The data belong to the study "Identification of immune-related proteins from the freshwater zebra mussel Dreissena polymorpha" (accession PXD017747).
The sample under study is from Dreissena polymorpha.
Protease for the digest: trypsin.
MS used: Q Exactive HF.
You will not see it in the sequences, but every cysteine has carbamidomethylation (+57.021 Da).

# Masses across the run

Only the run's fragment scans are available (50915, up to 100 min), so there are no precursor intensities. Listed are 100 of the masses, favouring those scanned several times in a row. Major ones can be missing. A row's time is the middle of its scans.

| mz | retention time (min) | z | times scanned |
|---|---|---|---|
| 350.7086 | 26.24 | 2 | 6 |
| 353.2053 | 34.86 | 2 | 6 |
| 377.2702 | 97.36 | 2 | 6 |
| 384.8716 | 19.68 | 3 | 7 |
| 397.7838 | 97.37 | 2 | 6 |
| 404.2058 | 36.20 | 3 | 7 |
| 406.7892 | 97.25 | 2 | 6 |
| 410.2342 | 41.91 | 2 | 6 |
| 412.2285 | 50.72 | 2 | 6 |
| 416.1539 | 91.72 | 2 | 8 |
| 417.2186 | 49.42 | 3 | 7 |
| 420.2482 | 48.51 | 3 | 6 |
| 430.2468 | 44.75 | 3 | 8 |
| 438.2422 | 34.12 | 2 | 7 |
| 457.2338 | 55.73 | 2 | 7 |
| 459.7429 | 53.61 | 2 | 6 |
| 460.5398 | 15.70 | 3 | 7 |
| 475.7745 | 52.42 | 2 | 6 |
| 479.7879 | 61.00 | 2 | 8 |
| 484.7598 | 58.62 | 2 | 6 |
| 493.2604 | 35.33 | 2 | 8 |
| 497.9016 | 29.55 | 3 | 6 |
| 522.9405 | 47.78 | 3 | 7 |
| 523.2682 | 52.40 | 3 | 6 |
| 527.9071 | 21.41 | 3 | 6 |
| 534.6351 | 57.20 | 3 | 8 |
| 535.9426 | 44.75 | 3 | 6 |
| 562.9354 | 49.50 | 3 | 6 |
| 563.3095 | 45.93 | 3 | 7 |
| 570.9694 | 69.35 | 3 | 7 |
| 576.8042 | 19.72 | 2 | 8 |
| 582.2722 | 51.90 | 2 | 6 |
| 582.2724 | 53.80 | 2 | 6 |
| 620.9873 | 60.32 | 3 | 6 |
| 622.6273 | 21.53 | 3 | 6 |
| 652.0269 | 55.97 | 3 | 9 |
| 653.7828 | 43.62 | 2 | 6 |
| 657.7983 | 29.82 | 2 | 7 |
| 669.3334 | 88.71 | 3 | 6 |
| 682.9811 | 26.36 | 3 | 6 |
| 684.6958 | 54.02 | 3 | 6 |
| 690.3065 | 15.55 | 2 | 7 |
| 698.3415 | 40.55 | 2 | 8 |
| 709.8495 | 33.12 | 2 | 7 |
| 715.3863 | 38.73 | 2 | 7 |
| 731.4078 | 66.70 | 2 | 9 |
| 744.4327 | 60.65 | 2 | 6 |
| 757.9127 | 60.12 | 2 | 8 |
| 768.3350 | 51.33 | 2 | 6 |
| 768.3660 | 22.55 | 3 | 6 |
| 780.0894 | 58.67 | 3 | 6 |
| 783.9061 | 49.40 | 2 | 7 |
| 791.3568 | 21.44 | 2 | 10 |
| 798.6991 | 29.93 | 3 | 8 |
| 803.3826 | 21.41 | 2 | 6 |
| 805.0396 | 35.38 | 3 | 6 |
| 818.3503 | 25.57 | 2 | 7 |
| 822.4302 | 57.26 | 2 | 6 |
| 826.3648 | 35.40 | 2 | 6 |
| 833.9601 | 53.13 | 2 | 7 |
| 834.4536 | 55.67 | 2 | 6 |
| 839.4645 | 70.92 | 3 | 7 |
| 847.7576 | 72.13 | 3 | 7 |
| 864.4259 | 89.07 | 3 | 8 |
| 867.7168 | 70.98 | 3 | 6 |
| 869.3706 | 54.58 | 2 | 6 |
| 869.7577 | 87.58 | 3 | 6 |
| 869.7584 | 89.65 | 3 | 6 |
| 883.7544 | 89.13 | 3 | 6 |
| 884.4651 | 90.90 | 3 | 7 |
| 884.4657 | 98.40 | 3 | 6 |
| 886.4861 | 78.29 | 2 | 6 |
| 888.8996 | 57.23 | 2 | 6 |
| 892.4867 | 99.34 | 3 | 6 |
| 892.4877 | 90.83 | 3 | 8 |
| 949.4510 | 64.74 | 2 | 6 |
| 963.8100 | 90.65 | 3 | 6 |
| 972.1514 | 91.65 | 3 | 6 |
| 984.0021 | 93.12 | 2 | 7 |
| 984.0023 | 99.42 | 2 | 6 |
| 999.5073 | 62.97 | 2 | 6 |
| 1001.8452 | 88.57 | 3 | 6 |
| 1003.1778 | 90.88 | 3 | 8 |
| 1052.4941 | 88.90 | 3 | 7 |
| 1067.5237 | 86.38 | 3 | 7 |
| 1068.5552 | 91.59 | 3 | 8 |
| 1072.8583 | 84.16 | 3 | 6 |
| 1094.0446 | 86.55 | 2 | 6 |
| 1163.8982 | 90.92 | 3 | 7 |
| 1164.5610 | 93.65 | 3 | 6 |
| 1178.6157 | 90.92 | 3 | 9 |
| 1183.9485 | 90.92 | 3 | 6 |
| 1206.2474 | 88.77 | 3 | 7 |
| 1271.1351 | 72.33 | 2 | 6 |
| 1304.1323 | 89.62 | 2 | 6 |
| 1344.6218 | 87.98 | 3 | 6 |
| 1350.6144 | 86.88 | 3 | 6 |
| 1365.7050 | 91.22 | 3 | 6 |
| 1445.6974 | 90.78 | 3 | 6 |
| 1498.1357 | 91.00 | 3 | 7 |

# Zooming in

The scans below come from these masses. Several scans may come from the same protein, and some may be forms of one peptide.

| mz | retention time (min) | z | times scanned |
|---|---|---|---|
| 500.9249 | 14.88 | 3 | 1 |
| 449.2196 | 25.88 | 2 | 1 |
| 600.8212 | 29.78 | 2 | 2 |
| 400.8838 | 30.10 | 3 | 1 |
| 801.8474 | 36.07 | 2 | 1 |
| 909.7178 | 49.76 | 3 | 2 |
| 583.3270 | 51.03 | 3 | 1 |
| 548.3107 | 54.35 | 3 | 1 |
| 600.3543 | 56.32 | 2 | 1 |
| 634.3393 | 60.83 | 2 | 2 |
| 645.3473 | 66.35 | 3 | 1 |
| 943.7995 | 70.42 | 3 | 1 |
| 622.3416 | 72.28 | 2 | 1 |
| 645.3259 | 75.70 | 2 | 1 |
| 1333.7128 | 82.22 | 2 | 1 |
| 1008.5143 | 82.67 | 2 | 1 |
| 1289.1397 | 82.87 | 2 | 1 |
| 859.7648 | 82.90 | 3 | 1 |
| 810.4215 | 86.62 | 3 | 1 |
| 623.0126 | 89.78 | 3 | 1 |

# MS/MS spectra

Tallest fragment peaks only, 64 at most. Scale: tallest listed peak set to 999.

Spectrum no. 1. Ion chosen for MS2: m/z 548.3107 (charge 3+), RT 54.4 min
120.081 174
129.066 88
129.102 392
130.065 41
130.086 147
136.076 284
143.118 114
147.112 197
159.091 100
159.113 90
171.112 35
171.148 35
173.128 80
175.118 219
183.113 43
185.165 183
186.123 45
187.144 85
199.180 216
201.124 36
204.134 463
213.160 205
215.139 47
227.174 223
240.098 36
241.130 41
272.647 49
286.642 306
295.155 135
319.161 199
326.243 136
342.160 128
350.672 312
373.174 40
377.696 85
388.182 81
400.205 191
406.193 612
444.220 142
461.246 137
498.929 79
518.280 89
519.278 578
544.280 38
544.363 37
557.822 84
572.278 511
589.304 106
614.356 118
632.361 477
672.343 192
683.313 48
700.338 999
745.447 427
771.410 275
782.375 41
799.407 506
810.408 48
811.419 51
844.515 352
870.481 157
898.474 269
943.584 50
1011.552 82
Peak assignments:
  147.112 y1+ +K
  204.134 y2+ +G
  319.161 y3+ +D
  406.193 y4+ +S
  519.278 y5+ +I
  632.361 y6+ +L
  745.447 y7+ +I
  844.515 y8+ +V
  943.584 y9+ +V
  444.220 b4+
  572.278 b5+ +Q
  286.642 b5++
  700.338 b6+ +Q
  350.672 b6++
  799.407 b7+ +V
  400.205 b7++
  898.474 b8+ +V
  1011.552 b9+ +I
  129.102 y1-H2O+
  130.086 y1-NH3+
  186.123 y2-H2O+
  388.182 y4-H2O+
  614.356 y6-H2O+
  241.130 b2-NH3+
  683.313 b6-NH3+
  342.160 b6-NH3++
  782.375 b7-NH3+
  544.280 a5+
  672.343 a6+
  771.410 a7+
  870.481 a8+
  173.128 internal IS-CO
  183.113 internal IS-H2O
  185.165 internal VI-CO
  199.180 internal IL-CO
  201.124 internal IS
  213.160 internal VI
  227.174 internal IL
  326.243 internal VIL
  373.174 internal ISDG
Best match: TRDAQQVVILISDGK
Confidence in the match: secure
Protein: C3/C5 convertase (DPMN_149288, A0A9D4FB33)

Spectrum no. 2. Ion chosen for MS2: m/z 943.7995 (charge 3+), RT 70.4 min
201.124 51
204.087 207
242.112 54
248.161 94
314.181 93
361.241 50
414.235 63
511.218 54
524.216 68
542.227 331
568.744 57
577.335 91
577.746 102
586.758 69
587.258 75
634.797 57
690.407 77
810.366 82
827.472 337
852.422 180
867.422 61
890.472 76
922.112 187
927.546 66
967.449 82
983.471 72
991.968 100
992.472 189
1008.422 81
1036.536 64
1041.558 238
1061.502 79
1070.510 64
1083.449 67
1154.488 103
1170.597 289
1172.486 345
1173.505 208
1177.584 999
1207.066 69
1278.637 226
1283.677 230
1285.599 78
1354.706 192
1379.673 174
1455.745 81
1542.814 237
Peak assignments:
  248.161 y2+ +TK
  361.241 y3+ +L
  690.407 y6+ +TDI
  827.472 y7+ +H
  414.235 y7++
  1041.558 y9+ +DV
  1170.597 y10+ +E
  1283.677 y11+ +L
  1354.706 y12+ +A
  1455.745 y13+ +T
  1542.814 y14+ +S
  542.227 b4+
  1172.486 b12+
  586.758 b12++
  1285.599 b13+ +I
  524.216 b4-H2O+
  1083.449 b11-H2O+
  1154.488 b12-H2O+
  577.746 b12-H2O++
  991.968 b20-H2O++
  201.124 internal IS
  587.258 b12++ isotope
  992.472 b20-H2O++ isotope
Best match: EFQHGEGGTGTAISTALEDVHTDILTK selected as M+2
Confidence in the match: probable
Protein: C3/C5 convertase (DPMN_149288, A0A9D4FB33)

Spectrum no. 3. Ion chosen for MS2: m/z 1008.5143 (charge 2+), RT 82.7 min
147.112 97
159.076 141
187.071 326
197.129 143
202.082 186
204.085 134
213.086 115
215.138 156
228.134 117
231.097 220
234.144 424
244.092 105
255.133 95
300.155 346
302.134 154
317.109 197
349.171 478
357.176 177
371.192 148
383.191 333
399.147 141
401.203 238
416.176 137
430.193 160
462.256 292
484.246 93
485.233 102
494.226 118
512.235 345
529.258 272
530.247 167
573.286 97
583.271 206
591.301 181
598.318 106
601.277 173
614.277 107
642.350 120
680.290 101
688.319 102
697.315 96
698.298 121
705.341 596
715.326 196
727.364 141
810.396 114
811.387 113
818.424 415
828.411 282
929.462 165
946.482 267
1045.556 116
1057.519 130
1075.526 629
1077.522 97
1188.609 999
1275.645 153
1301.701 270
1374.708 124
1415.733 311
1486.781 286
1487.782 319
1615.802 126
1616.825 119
Peak assignments:
  147.112 y1+ +K
  234.144 y2+ +S
  349.171 y3+ +D
  462.256 y4+ +I
  591.301 y5+ +E
  705.341 y6+ +N
  818.424 y7+ +I
  946.482 y8+ +Q
  1075.526 y9+ +E
  1188.609 y10+ +I
  1301.701 y11+ +I
  1415.733 y12+ +N
  1486.781 y13+ +A
  1615.802 y14+ +E
  187.071 b2+ +DA
  300.155 b3+ +L
  401.203 b4+ +T
  530.247 b5+ +E
  601.277 b6+ +A
  715.326 b7+ +N
  828.411 b8+ +I
  573.286 y5-H2O+
  688.319 y6-NH3+
  929.462 y8-NH3+
  1057.519 y9-H2O+
  529.258 y9-H2O++
  642.350 y11-H2O++
  383.191 b4-H2O+
  512.235 b5-H2O+
  583.271 b6-H2O+
  697.315 b7-H2O+
  698.298 b7-NH3+
  810.396 b8-H2O+
  811.387 b8-NH3+
  159.076 a2+
  197.129 internal LT-H2O
  213.086 internal TE-H2O
  215.138 internal LT
  228.134 internal NI
  231.097 internal TE
  244.092 internal NE
  302.134 internal TEA
  357.176 internal INE
  371.192 internal IEQ
  416.176 internal TEAN
  485.233 internal EQIN
  1487.782 y13+ isotope
Best match: DALTEANIIEQINEIDSK
Confidence in the match: secure
Protein: C3/C5 convertase (DPMN_149288, A0A9D4FB33)
Further peaks fit a co-eluting peptide: NSDIVIVTENIVENTVEK, charge 2, m/z 1008.53; its peaks: b2+ 202.082, b3+ 317.109, b4+ 430.193, y9+ 1045.556, y11+ 1275.645, y12+ 1374.708

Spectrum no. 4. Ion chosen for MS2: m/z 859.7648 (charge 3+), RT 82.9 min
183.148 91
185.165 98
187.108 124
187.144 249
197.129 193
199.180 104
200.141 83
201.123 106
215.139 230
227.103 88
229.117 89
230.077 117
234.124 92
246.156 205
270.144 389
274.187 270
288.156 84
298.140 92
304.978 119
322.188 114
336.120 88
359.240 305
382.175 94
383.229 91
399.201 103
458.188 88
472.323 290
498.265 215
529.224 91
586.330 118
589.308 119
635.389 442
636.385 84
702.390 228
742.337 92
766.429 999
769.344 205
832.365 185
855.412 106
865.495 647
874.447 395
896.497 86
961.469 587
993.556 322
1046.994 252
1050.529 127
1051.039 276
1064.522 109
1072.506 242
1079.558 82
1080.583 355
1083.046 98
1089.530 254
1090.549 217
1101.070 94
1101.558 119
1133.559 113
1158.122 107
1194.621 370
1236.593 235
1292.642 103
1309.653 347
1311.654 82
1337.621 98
Peak assignments:
  246.156 y2+ +AR
  359.240 y3+ +L
  472.323 y4+ +I
  635.389 y5+ +Y
  766.429 y6+ +M
  865.495 y7+ +V
  993.556 y8+ +Q
  1080.583 y9+ +S
  1194.621 y10+ +N
  1309.653 y11+ +D
  399.201 b4+
  498.265 b5+ +V
  742.337 b7+ +ED
  855.412 b8+ +I
  589.308 y10-NH3++
  1292.642 y11-NH3+
  382.175 b4-NH3+
  201.123 internal VE-CO
  229.117 internal VE
  230.077 internal DN
  458.188 internal NVED
Best match: VGQNVEDIADNLDNSQVMYILAR
Confidence in the match: probable
Protein: Coactosin-like protein (DPMN_149713, A0A9D4J1C8)

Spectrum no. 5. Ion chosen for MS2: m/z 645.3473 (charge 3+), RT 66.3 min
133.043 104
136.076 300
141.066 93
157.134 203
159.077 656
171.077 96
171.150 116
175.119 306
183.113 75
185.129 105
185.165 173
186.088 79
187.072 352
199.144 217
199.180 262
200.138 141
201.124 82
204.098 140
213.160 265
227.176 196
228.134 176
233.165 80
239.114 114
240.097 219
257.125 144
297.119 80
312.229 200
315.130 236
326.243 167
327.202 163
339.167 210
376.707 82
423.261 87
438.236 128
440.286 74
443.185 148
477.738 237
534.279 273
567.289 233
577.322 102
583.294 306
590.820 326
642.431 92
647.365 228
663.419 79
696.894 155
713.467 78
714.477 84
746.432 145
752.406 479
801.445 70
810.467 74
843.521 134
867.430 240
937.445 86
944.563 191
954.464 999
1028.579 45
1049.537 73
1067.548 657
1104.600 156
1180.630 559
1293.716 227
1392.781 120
Peak assignments:
  175.119 y1+ +R
  567.289 y4+ +YTQ
  752.406 y6+ +GK
  376.707 y6++
  867.430 y7+ +D
  954.464 y8+ +S
  477.738 y8++
  1067.548 y9+ +I
  534.279 y9++
  1180.630 y10+ +L
  590.820 y10++
  1293.716 y11+ +I
  647.365 y11++
  1392.781 y12+ +V
  696.894 y12++
  746.432 y13++ +V
  810.467 y14++ +Q
  187.072 b2+ +DA
  315.130 b3+ +Q
  443.185 b4+ +Q
  937.445 y8-NH3+
  1049.537 y9-H2O+
  801.445 y14-H2O++
  297.119 b3-H2O+
  159.077 a2+
  171.150 internal VV-CO
  183.113 internal IS-H2O
  185.165 internal VI-CO
  199.144 internal VV
  199.180 internal IL-CO
  200.138 internal QV-CO
  201.124 internal IS
  213.160 internal VI
  227.176 internal IL
  228.134 internal QV
  257.125 internal QQ
  312.229 internal VVI
  326.243 internal VIL
  327.202 internal QVV
  440.286 internal QVVI
  136.076 immonium Y
Best match: DAQQVVILISDGKYTQR
Confidence in the match: secure
Protein: C3/C5 convertase (DPMN_149288, A0A9D4FB33)

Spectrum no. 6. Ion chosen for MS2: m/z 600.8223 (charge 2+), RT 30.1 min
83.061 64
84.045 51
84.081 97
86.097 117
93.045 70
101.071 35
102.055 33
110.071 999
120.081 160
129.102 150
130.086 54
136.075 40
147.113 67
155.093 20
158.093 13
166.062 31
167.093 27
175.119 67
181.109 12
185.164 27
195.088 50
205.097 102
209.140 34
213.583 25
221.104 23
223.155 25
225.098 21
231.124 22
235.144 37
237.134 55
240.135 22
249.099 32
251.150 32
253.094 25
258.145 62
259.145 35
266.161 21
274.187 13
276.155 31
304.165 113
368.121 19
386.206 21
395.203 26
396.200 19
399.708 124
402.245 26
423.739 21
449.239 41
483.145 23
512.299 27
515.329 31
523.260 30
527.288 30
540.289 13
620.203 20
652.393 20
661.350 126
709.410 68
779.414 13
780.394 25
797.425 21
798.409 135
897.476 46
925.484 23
Peak assignments:
  147.113 y1+ +K
  276.155 y2+ +E
  661.350 y6+
  798.409 y7+ +H
  399.708 y7++
  897.476 y8+ +V
  449.239 y8++
  527.288 y10++ +GV
  205.097 b2+ +FG
  304.165 b3+ +V
  540.289 b5+ +VH
  797.425 b8+ +GSI
  925.484 b9+ +Q
  129.102 y1-H2O+
  130.086 y1-NH3+
  258.145 y2-H2O+
  386.206 y3-H2O+
  780.394 y7-H2O+
  779.414 b8-H2O+
  512.299 a5+
  167.093 internal HG-CO
  195.088 internal HG
  209.140 internal VH-CO
  237.134 internal VH
  395.203 internal HGSI
  84.045 immonium E-H2O
  84.081 immonium K-NH3
  86.097 immonium L/I
  101.071 immonium Q
  102.055 immonium E
  110.071 immonium H
  120.081 immonium F
Best match: FGVVHGSIQEK
Confidence in the match: secure
Protein: Coactosin-like protein (DPMN_149713, A0A9D4J1C8)

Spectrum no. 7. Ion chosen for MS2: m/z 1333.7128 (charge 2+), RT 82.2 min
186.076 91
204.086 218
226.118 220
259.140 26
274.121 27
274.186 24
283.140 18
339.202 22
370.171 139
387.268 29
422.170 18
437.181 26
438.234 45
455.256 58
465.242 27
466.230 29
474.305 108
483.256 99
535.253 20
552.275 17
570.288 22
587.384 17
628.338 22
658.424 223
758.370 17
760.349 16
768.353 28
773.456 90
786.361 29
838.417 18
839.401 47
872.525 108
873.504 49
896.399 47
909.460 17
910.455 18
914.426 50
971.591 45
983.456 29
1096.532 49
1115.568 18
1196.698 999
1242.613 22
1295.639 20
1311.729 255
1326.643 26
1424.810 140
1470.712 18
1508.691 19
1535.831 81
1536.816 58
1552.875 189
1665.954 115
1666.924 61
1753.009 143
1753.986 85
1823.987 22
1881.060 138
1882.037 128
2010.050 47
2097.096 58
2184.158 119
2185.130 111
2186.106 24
Peak assignments:
  274.186 y2+ +VR
  387.268 y3+ +L
  474.305 y4+ +S
  587.384 y5+ +I
  658.424 y6+ +A
  773.456 y7+ +D
  872.525 y8+ +V
  971.591 y9+ +V
  1196.698 y11+ +PQ
  1311.729 y12+ +D
  1424.810 y13+ +I
  1552.875 y14+ +Q
  1665.954 y15+ +I
  1753.009 y16+ +S
  1823.987 y17+ +A
  1881.060 y18+ +G
  2010.050 y19+ +E
  2097.096 y20+ +S
  2184.158 y21+ +S
  370.171 b4+
  483.256 b5+ +I
  570.288 b6+ +S
  786.361 b8+ +SE
  914.426 b10+ +GA
  1242.613 b13+ +SIQ
  1470.712 b15+ +ID
  1535.831 y14-NH3+
  465.242 b5-H2O+
  466.230 b5-NH3+
  552.275 b6-H2O+
  768.353 b8-H2O+
  896.399 b10-H2O+
  983.456 b11-H2O+
  1096.532 b12-H2O+
  758.370 a8+
  226.118 internal PQ
  283.140 internal GPQ
  339.202 internal PQI
Best match: SGPQISSEGASIQIDPQVVDAISLVR
Confidence in the match: probable
Protein: Coactosin-like protein (DPMN_149713, A0A9D4J1C8)

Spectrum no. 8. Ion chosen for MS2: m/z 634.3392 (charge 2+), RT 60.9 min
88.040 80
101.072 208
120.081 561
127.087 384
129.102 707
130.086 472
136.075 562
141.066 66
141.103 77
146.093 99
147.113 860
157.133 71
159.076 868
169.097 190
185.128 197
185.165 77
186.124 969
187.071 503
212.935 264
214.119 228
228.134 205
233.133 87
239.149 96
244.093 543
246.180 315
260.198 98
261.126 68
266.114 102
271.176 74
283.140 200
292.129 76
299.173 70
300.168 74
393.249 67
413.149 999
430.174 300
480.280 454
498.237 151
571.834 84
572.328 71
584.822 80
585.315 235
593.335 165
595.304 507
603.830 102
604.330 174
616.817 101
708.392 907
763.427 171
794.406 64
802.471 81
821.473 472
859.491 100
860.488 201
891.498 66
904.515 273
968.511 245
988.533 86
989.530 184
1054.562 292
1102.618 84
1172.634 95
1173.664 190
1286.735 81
Peak assignments:
  147.113 y1+ +K
  260.198 y2+ +L
  763.427 y6+
  891.498 y7+ +Q
  1054.562 y8+ +Y
  214.119 b2+ +NV
  129.102 y1-H2O+
  130.086 y1-NH3+
  300.168 y5-NH3++
  186.124 a2+
  101.072 immonium Q
  120.081 immonium F
  136.075 immonium Y
Best match: NVYQFQEVLK
Confidence in the match: secure
Protein: C3/C5 convertase (DPMN_149288, A0A9D4FB33)
Further peaks fit a co-eluting peptide: DAGAGGLALAIEGPSKTEIK, charge 3, m/z 633.35; its peaks: b2+ 187.071, b3+ 244.093, y7+ 802.471, y8+ 859.491, y9+ 988.533

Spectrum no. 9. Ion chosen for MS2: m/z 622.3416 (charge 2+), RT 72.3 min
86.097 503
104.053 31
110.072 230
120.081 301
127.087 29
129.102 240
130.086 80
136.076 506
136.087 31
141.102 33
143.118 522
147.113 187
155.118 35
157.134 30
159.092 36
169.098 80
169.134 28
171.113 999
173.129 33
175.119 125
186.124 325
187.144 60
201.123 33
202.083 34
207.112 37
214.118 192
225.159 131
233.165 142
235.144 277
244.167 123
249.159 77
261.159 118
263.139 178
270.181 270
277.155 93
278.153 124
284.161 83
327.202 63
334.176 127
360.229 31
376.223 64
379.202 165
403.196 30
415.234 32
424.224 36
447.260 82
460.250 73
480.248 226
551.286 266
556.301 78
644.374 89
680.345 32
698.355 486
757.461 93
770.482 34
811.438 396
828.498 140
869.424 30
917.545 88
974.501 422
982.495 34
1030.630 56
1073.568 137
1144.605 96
Peak assignments:
  147.113 y1+ +K
  278.153 y2+ +M
  379.202 y3+ +T
  480.248 y4+ +T
  551.286 y5+ +A
  698.355 y6+ +F
  811.438 y7+ +L
  974.501 y8+ +Y
  1073.568 y9+ +V
  1144.605 y10+ +A
  171.113 b2+ +VA
  270.181 b3+ +V
  129.102 y1-H2O+
  130.086 y1-NH3+
  680.345 y6-H2O+
  415.234 b4-H2O+
  143.118 a2+
  233.165 internal LF-CO
  235.144 internal VY-CO
  249.159 internal YL-CO
  261.159 internal LF
  263.139 internal VY
  277.155 internal YL
  334.176 internal AVY
  376.223 internal VYL
  424.224 internal YLF
  447.260 internal AVYL
  86.097 immonium L/I
  104.053 immonium M
  120.081 immonium F
  136.076 immonium Y
Best match: VAVYLFATTMK
Confidence in the match: secure
Protein: C3/C5 convertase (DPMN_149288, A0A9D4FB33)
Further peaks fit a co-eluting peptide: LSTIALALGVER, charge 2, m/z 621.88; its peaks: y1+ 175.119, b2+ 201.123, y4+ 460.250, y6+ 644.374, y7+ 757.461, y8+ 828.498

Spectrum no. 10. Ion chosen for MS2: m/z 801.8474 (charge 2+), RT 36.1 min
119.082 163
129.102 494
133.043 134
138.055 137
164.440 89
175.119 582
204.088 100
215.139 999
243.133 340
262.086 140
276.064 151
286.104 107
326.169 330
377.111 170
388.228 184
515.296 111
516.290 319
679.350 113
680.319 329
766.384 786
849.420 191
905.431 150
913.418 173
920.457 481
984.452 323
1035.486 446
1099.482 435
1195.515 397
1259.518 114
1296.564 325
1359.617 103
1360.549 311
Peak assignments:
  175.119 y1+ +R
  388.228 y3+ +NV
  516.290 y4+ +Q
  679.350 y5+ +Y
  766.384 y6+ +S
  913.418 y7+ +M(+15.99)
  984.452 y8+ +A
  1099.482 y9+ +D
  1259.518 y10+ +C
  1360.549 y11+ +T
  243.133 b2+ +EI
  849.420 y7-CH4SO+
  920.457 y8-CH4SO+
  1035.486 y9-CH4SO+
  1195.515 y10-CH4SO+
  1296.564 y11-CH4SO+
  326.169 b3-H2O+
  215.139 a2+
  262.086 internal TC
  276.064 internal CD
  377.111 internal TCD
  133.043 immonium C(cam)
Best match: EITCDAM(+15.99)SYQNVR
Confidence in the match: secure
Protein: C3/C5 convertase (DPMN_149288, A0A9D4FB33)

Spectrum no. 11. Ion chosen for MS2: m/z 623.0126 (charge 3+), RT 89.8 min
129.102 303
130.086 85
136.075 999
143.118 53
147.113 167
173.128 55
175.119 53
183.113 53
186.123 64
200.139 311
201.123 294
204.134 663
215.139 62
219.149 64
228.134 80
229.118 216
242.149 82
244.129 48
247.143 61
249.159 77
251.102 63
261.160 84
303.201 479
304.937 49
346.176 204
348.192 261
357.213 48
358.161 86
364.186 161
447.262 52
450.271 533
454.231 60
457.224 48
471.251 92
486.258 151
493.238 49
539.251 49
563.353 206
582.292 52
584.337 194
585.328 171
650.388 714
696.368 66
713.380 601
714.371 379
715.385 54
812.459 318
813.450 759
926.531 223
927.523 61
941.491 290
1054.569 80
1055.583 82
Peak assignments:
  147.113 y1+ +K
  204.134 y2+ +G
  303.201 y3+ +V
  450.271 y4+ +F
  563.353 y5+ +I
  650.388 y6+ +S
  813.450 y7+ +Y
  926.531 y8+ +L
  1055.583 y9+ +E
  228.134 b2+ +NL
  471.251 b4+ +KD
  584.337 b5+ +L
  713.380 b6+ +E
  812.459 b7+ +V
  941.491 b8+ +E
  1054.569 b9+ +L
  129.102 y1-H2O+
  130.086 y1-NH3+
  186.123 y2-H2O+
  454.231 b4-NH3+
  348.192 b6-H2O++
  200.139 a2+
  173.128 internal SI-CO
  183.113 internal SI-H2O
  201.123 internal SI
  219.149 internal FV-CO
  229.118 internal DL
  244.129 internal KD
  247.143 internal FV
  251.102 internal YS
  261.160 internal IF
  346.176 internal LYS-H2O
  357.213 internal LKD
  358.161 internal DLE
  364.186 internal LYS
  447.262 internal SIFV
  486.258 internal KDLE
  136.075 immonium Y
Best match: NLKDLEVELYSIFVGK
Confidence in the match: secure
Protein: C3/C5 convertase (DPMN_149288, A0A9D4FB33)

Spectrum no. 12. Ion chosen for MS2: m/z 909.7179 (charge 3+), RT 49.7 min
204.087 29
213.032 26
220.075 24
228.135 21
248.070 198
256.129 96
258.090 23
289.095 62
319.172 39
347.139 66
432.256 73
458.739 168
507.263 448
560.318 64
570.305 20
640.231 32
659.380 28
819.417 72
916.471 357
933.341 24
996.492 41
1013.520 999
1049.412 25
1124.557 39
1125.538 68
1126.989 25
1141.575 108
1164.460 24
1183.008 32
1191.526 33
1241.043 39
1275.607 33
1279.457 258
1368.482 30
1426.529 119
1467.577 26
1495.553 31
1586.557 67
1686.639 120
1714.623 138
Peak assignments:
  319.172 y3+ +GSR
  432.256 y4+ +L
  560.318 y5+ +Q
  659.380 y6+ +V
  819.417 y7+ +C
  916.471 y8+ +P
  458.739 y8++
  1013.520 y9+ +P
  507.263 y9++
  1141.575 y10+ +Q
  1126.989 y18++
  248.070 b2+ +SC
  347.139 b3+ +V
  1049.412 b8+
  1164.460 b9+ +D
  1279.457 b10+ +D
  640.231 b10++
  1426.529 b11+ +F
  1586.557 b12+ +C
  1714.623 b13+ +Q
  996.492 y9-NH3+
  1124.557 y10-NH3+
  220.075 a2+
  1686.639 a13+
  228.135 internal VQ
  258.090 internal PC
  289.095 internal QC
Best match: SCVQCEREDDFCQPPCVQLGSR
Confidence in the match: secure
Protein: C3/C5 convertase (DPMN_149288, A0A9D4FB33)

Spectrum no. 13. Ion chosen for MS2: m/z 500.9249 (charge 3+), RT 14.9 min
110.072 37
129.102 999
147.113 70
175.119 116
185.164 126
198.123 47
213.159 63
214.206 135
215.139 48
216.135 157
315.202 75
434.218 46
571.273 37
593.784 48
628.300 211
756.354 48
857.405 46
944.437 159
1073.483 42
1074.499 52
Peak assignments:
  175.119 y1+ +R
  434.218 y3+ +QM
  571.273 y4+ +H
  628.300 y5+ +G
  756.354 y6+ +Q
  857.405 y7+ +T
  944.437 y8+ +S
  1073.483 y9+ +E
  593.784 y10++ +L
  216.135 b2+ +SK
  315.202 b3+ +V
  198.123 b2-H2O+
  185.164 internal VL-CO
  213.159 internal VL
  110.072 immonium H
Best match: SKVLESTQGHQMR
Confidence in the match: secure
Protein: Coactosin-like protein (DPMN_149713, A0A9D4J1C8)

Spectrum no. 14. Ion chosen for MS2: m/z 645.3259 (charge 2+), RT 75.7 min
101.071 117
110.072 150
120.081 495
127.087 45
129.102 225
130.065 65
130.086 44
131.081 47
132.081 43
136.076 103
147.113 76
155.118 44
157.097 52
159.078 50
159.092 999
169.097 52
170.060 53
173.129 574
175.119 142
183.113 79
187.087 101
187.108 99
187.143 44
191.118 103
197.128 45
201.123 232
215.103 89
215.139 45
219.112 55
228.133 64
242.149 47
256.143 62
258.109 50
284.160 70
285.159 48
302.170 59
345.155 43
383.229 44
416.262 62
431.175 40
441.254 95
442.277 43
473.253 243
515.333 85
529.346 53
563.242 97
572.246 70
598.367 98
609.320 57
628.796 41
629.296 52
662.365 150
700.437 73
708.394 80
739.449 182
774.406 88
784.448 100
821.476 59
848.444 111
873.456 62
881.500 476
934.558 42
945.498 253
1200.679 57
Peak assignments:
  175.119 y1+ +R
  416.262 y3+ +QL
  515.333 y4+ +V
  662.365 y5+ +M(+15.99)
  848.444 y6+ +W
  945.498 y7+ +P
  473.253 y7++
  159.078 b2+ +SA
  345.155 b3+ +W
  598.367 y5-CH4SO+
  784.448 y6-CH4SO+
  881.500 y7-CH4SO+
  441.254 y7-CH4SO++
  131.081 a2+
  431.175 internal PWM(+15.99)
  101.071 immonium Q
  159.092 immonium W
Best match: SAWPWM(+15.99)VQLR
Confidence in the match: secure
Protein: C3/C5 convertase (DPMN_149288, A0A9D4FB33)

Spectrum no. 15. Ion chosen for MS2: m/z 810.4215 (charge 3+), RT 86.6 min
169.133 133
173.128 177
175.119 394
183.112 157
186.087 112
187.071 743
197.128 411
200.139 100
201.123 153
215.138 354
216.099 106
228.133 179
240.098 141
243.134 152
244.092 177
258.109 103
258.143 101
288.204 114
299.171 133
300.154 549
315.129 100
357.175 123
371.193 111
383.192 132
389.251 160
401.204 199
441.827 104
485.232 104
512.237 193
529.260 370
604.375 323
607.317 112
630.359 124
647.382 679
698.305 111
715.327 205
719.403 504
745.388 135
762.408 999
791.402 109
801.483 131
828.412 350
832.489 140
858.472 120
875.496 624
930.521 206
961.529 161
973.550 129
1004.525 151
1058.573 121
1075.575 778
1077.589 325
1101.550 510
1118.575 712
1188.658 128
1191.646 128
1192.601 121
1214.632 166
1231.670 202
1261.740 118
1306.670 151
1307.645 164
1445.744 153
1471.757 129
Against scan 3, this peptide measures about 413.23 Da heavier. The peaks in common include that scan's b2+, b3+, b4+, b7+ and b8+. Moved by the same mass: scan 3's y2+ to 647.382 (y5+ here), y3+ to 762.408 (y6+ here), y4+ to 875.496 (y7+ here), y5+ to 1004.525 (y8+ here), y6+ to 1118.575 (y9+ here).
Peak assignments:
  175.119 y1+ +R
  288.204 y2+ +I
  389.251 y3+ +T
  647.382 y5+ +SK(+43.01)
  762.408 y6+ +D
  875.496 y7+ +I
  1004.525 y8+ +E
  1118.575 y9+ +N
  1231.670 y10+ +I
  187.071 b2+ +DA
  300.154 b3+ +L
  401.204 b4+ +T
  715.327 b7+ +EAN
  828.412 b8+ +I
  630.359 y5-NH3+
  745.388 y6-NH3+
  858.472 y7-NH3+
  1101.550 y9-NH3+
  1214.632 y10-NH3+
  1471.757 y12-NH3+
  383.192 b4-H2O+
  512.237 b5-H2O+
  698.305 b7-NH3+
  186.087 internal AN
  197.128 internal LT-H2O
  200.139 internal NI-CO
  215.138 internal LT
  216.099 internal NE-CO
  228.133 internal NI
  240.098 internal EQ-H2O
  243.134 internal IE
  244.092 internal NE
  258.109 internal EQ
  299.171 internal ANI
  315.129 internal EAN
  357.175 internal INE
  371.193 internal IEQ
  485.232 internal EQIN
Best match: DALTEANIIEQINEIDSK(+43.01)TIR
Confidence in the match: probable
Protein: C3/C5 convertase (DPMN_149288, A0A9D4FB33)

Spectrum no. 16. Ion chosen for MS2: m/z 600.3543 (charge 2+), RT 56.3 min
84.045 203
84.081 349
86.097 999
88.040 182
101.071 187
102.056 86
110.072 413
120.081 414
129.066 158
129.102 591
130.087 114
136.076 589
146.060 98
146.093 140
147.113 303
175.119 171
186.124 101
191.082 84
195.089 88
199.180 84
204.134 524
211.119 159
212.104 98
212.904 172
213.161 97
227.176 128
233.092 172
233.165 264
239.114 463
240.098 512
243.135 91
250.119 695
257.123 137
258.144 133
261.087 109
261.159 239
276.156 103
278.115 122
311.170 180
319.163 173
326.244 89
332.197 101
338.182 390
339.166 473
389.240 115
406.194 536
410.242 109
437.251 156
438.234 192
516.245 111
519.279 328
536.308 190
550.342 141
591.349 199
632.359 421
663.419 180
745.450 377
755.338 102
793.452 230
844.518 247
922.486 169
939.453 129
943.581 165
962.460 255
Relative to scan 1, the neutral mass is about 443.22 Da lighter. Recurring here: scan 1's y2+, y3+, y4+, y5+, y6+, y7+, y8+ and y9+. Moved by the same mass: scan 1's b6+ to 257.123 (b2+ here).
Peak assignments:
  147.113 y1+ +K
  204.134 y2+ +G
  319.163 y3+ +D
  406.194 y4+ +S
  519.279 y5+ +I
  632.359 y6+ +L
  745.450 y7+ +I
  844.518 y8+ +V
  943.581 y9+ +V
  257.123 b2+ +QQ
  129.102 y1-H2O+
  130.087 y1-NH3+
  186.124 y2-H2O+
  239.114 b2-H2O+
  240.098 b2-NH3+
  338.182 b3-H2O+
  339.166 b3-NH3+
  437.251 b4-H2O+
  438.234 b4-NH3+
  550.342 b5-H2O+
  663.419 b6-H2O+
  101.071 a1+
  591.349 prec-H2O++
  199.180 internal IL-CO
  213.161 internal VI
  227.176 internal IL
  326.244 internal VIL
  84.045 immonium Q-NH3
  84.081 immonium K-NH3
  86.097 immonium L/I
  88.040 immonium D
Best match: QQVVILISDGK
Confidence in the match: secure
Protein: C3/C5 convertase (DPMN_149288, A0A9D4FB33)
Further peaks fit a co-eluting peptide: NYEGSIFLEK, charge 2, m/z 600.30; its peaks: y2+ 276.156, b2+ 278.115, y3+ 389.240, y4+ 536.308, y7+ 793.452, y8+ 922.486

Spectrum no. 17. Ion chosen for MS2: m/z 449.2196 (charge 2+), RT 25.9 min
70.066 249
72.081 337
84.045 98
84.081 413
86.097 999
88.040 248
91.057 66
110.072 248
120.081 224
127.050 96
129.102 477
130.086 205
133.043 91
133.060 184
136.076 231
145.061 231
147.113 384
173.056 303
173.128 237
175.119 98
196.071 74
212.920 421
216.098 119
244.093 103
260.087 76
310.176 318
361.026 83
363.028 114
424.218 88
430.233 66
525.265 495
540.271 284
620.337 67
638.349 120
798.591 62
Peak assignments:
  147.113 y1+ +K
  310.176 y2+ +Y
  424.218 y3+ +N
  525.265 y4+ +T
  638.349 y5+ +I
  173.056 b2+ +DG
  260.087 b3+ +S
  129.102 y1-H2O+
  130.086 y1-NH3+
  620.337 y5-H2O+
  88.040 a1+
  145.061 a2+
  216.098 internal TN
  84.081 immonium K-NH3
  86.097 immonium L/I
  136.076 immonium Y
Best match: DGSITNYK
Confidence in the match: secure
Protein: C3/C5 convertase (DPMN_149288, A0A9D4FB33)

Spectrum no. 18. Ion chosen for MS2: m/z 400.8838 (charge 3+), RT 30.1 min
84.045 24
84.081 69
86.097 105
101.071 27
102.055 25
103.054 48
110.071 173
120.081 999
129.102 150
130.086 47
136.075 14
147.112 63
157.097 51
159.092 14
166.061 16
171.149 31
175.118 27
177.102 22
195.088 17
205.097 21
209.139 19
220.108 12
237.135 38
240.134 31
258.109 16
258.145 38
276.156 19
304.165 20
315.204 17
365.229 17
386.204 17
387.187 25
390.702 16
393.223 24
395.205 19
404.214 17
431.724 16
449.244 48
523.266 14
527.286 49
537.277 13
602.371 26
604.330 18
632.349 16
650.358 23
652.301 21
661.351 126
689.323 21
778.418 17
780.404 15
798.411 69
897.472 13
Same neutral mass as scan 6, at another charge and at about the same time. The peaks in common include that scan's b3+, y1+, y2+, y6+, y7+, y8+, y8++ and y10++.
Peak assignments:
  147.112 y1+ +K
  276.156 y2+ +E
  404.214 y3+ +Q
  604.330 y5+ +SI
  661.351 y6+ +G
  798.411 y7+ +H
  897.472 y8+ +V
  449.244 y8++
  527.286 y10++ +GV
  205.097 b2+ +FG
  304.165 b3+ +V
  129.102 y1-H2O+
  130.086 y1-NH3+
  258.145 y2-H2O+
  386.204 y3-H2O+
  387.187 y3-NH3+
  780.404 y7-H2O+
  390.702 y7-H2O++
  177.102 a2+
  395.205 prec-NH3+++
  157.097 internal GV
  195.088 internal HG
  209.139 internal VH-CO
  237.135 internal VH
  258.109 internal QE
  393.223 internal GVVH
  84.045 immonium E-H2O
  84.081 immonium K-NH3
  86.097 immonium L/I
  101.071 immonium Q
  102.055 immonium E
  110.071 immonium H
  120.081 immonium F
Best match: FGVVHGSIQEK
Confidence in the match: secure
Protein: Coactosin-like protein (DPMN_149713, A0A9D4J1C8)

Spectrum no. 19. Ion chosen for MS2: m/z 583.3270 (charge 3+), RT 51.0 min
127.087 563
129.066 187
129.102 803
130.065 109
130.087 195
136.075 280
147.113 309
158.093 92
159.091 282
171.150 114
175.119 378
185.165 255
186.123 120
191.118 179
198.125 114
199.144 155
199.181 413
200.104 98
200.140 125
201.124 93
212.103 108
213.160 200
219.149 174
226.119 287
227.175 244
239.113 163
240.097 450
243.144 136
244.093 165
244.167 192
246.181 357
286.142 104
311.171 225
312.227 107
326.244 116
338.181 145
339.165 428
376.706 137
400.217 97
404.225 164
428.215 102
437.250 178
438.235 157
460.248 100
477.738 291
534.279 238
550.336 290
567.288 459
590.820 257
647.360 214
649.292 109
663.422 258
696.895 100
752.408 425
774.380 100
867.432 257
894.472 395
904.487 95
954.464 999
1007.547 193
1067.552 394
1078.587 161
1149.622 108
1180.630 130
Relative to scan 5, the neutral mass is about 186.06 Da lighter. Recurring here: scan 5's y8+, y8++, y9+, y9++, y10+, y10++, y11++ and y12++.
Peak assignments:
  175.119 y1+ +R
  404.225 y3+ +TQ
  567.288 y4+ +Y
  752.408 y6+ +GK
  376.706 y6++
  867.432 y7+ +D
  954.464 y8+ +S
  477.738 y8++
  1067.552 y9+ +I
  534.279 y9++
  1180.630 y10+ +L
  590.820 y10++
  647.360 y11++ +I
  696.895 y12++ +V
  158.093 y1-NH3+
  239.113 b2-H2O+
  240.097 b2-NH3+
  338.181 b3-H2O+
  339.165 b3-NH3+
  437.250 b4-H2O+
  438.235 b4-NH3+
  550.336 b5-H2O+
  663.422 b6-H2O+
  171.150 internal VV-CO
  185.165 internal VI-CO
  186.123 internal GK
  199.144 internal VV
  199.181 internal IL-CO
  201.124 internal IS
  213.160 internal VI
  227.175 internal IL
  312.227 internal VVI
  326.244 internal VIL
  136.075 immonium Y
Best match: QQVVILISDGKYTQR
Confidence in the match: secure
Protein: C3/C5 convertase (DPMN_149288, A0A9D4FB33)

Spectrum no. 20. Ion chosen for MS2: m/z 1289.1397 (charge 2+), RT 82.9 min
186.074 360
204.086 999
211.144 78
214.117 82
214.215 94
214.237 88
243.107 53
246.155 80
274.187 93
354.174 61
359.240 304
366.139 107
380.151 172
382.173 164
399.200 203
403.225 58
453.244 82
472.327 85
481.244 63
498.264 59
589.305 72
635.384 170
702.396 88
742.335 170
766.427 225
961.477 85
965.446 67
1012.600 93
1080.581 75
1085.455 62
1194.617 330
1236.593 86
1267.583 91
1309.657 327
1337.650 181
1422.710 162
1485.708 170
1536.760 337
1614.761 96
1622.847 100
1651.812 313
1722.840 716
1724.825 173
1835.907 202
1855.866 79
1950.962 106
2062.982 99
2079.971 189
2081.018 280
The same neutral mass as scan 4, in a different charge state and at about the same time. The peaks in common include that scan's y2+, y3+, y4+, y5+, y6+, y9+, y10+ and y11+.
Peak assignments:
  246.155 y2+ +AR
  359.240 y3+ +L
  472.327 y4+ +I
  635.384 y5+ +Y
  766.427 y6+ +M
  1080.581 y9+ +SQV
  1194.617 y10+ +N
  1309.657 y11+ +D
  1536.760 y13+ +NL
  1651.812 y14+ +D
  1722.840 y15+ +A
  1835.907 y16+ +I
  1950.962 y17+ +D
  2079.971 y18+ +E
  399.200 b4+
  498.264 b5+ +V
  742.335 b7+ +ED
  2062.982 y18-NH3+
  382.173 b4-NH3+
  481.244 b5-NH3+
  214.117 internal NV
  243.107 internal QN
Best match: VGQNVEDIADNLDNSQVMYILAR
Confidence in the match: secure
Protein: Coactosin-like protein (DPMN_149713, A0A9D4J1C8)

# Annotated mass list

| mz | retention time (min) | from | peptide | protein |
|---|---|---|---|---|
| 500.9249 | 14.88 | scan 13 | SKVLESTQGHQMR | Coactosin-like protein (A0A9D4J1C8) |
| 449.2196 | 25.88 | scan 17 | DGSITNYK | C3/C5 convertase (A0A9D4FB33) |
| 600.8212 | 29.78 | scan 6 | FGVVHGSIQEK | Coactosin-like protein (A0A9D4J1C8) |
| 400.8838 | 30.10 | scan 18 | FGVVHGSIQEK | Coactosin-like protein (A0A9D4J1C8) |
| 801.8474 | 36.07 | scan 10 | EITCDAM(+15.99)SYQNVR | C3/C5 convertase (A0A9D4FB33) |
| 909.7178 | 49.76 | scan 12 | SCVQCEREDDFCQPPCVQLGSR | C3/C5 convertase (A0A9D4FB33) |
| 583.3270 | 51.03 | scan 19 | QQVVILISDGKYTQR | C3/C5 convertase (A0A9D4FB33) |
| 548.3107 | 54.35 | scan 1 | TRDAQQVVILISDGK | C3/C5 convertase (A0A9D4FB33) |
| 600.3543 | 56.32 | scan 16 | QQVVILISDGK | C3/C5 convertase (A0A9D4FB33) |
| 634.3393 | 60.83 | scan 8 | NVYQFQEVLK | C3/C5 convertase (A0A9D4FB33) |
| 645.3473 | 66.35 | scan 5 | DAQQVVILISDGKYTQR | C3/C5 convertase (A0A9D4FB33) |
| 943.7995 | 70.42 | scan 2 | EFQHGEGGTGTAISTALEDVHTDILTK selected as M+2 | C3/C5 convertase (A0A9D4FB33) |
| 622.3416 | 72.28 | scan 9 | VAVYLFATTMK | C3/C5 convertase (A0A9D4FB33) |
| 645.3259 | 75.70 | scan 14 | SAWPWM(+15.99)VQLR | C3/C5 convertase (A0A9D4FB33) |
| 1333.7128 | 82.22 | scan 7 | SGPQISSEGASIQIDPQVVDAISLVR | Coactosin-like protein (A0A9D4J1C8) |
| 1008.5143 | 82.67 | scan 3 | DALTEANIIEQINEIDSK | C3/C5 convertase (A0A9D4FB33) |
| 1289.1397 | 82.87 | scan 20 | VGQNVEDIADNLDNSQVMYILAR | Coactosin-like protein (A0A9D4J1C8) |
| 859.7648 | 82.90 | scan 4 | VGQNVEDIADNLDNSQVMYILAR | Coactosin-like protein (A0A9D4J1C8) |
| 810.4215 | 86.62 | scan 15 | DALTEANIIEQINEIDSK(+43.01)TIR | C3/C5 convertase (A0A9D4FB33) |
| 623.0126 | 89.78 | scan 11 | NLKDLEVELYSIFVGK | C3/C5 convertase (A0A9D4FB33) |

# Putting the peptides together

- Scans 1, 2, 3, 5, 8, 9, 10, 11, 12, 14, 15, 16, 17 and 19: 14 peptides of C3/C5 convertase (DPMN_149288, A0A9D4FB33). These scans cover residues 16-46, 133-154, 295-305, 312-359, 366-384, 393-408 and 481-490 of its 758 residues.
- Scans 4, 6, 7, 13, 18 and 20: 4 peptides of Coactosin-like protein (DPMN_149713, A0A9D4J1C8). These scans cover residues 47-69, 100-110, 143-155 and 171-196 of its 323 residues.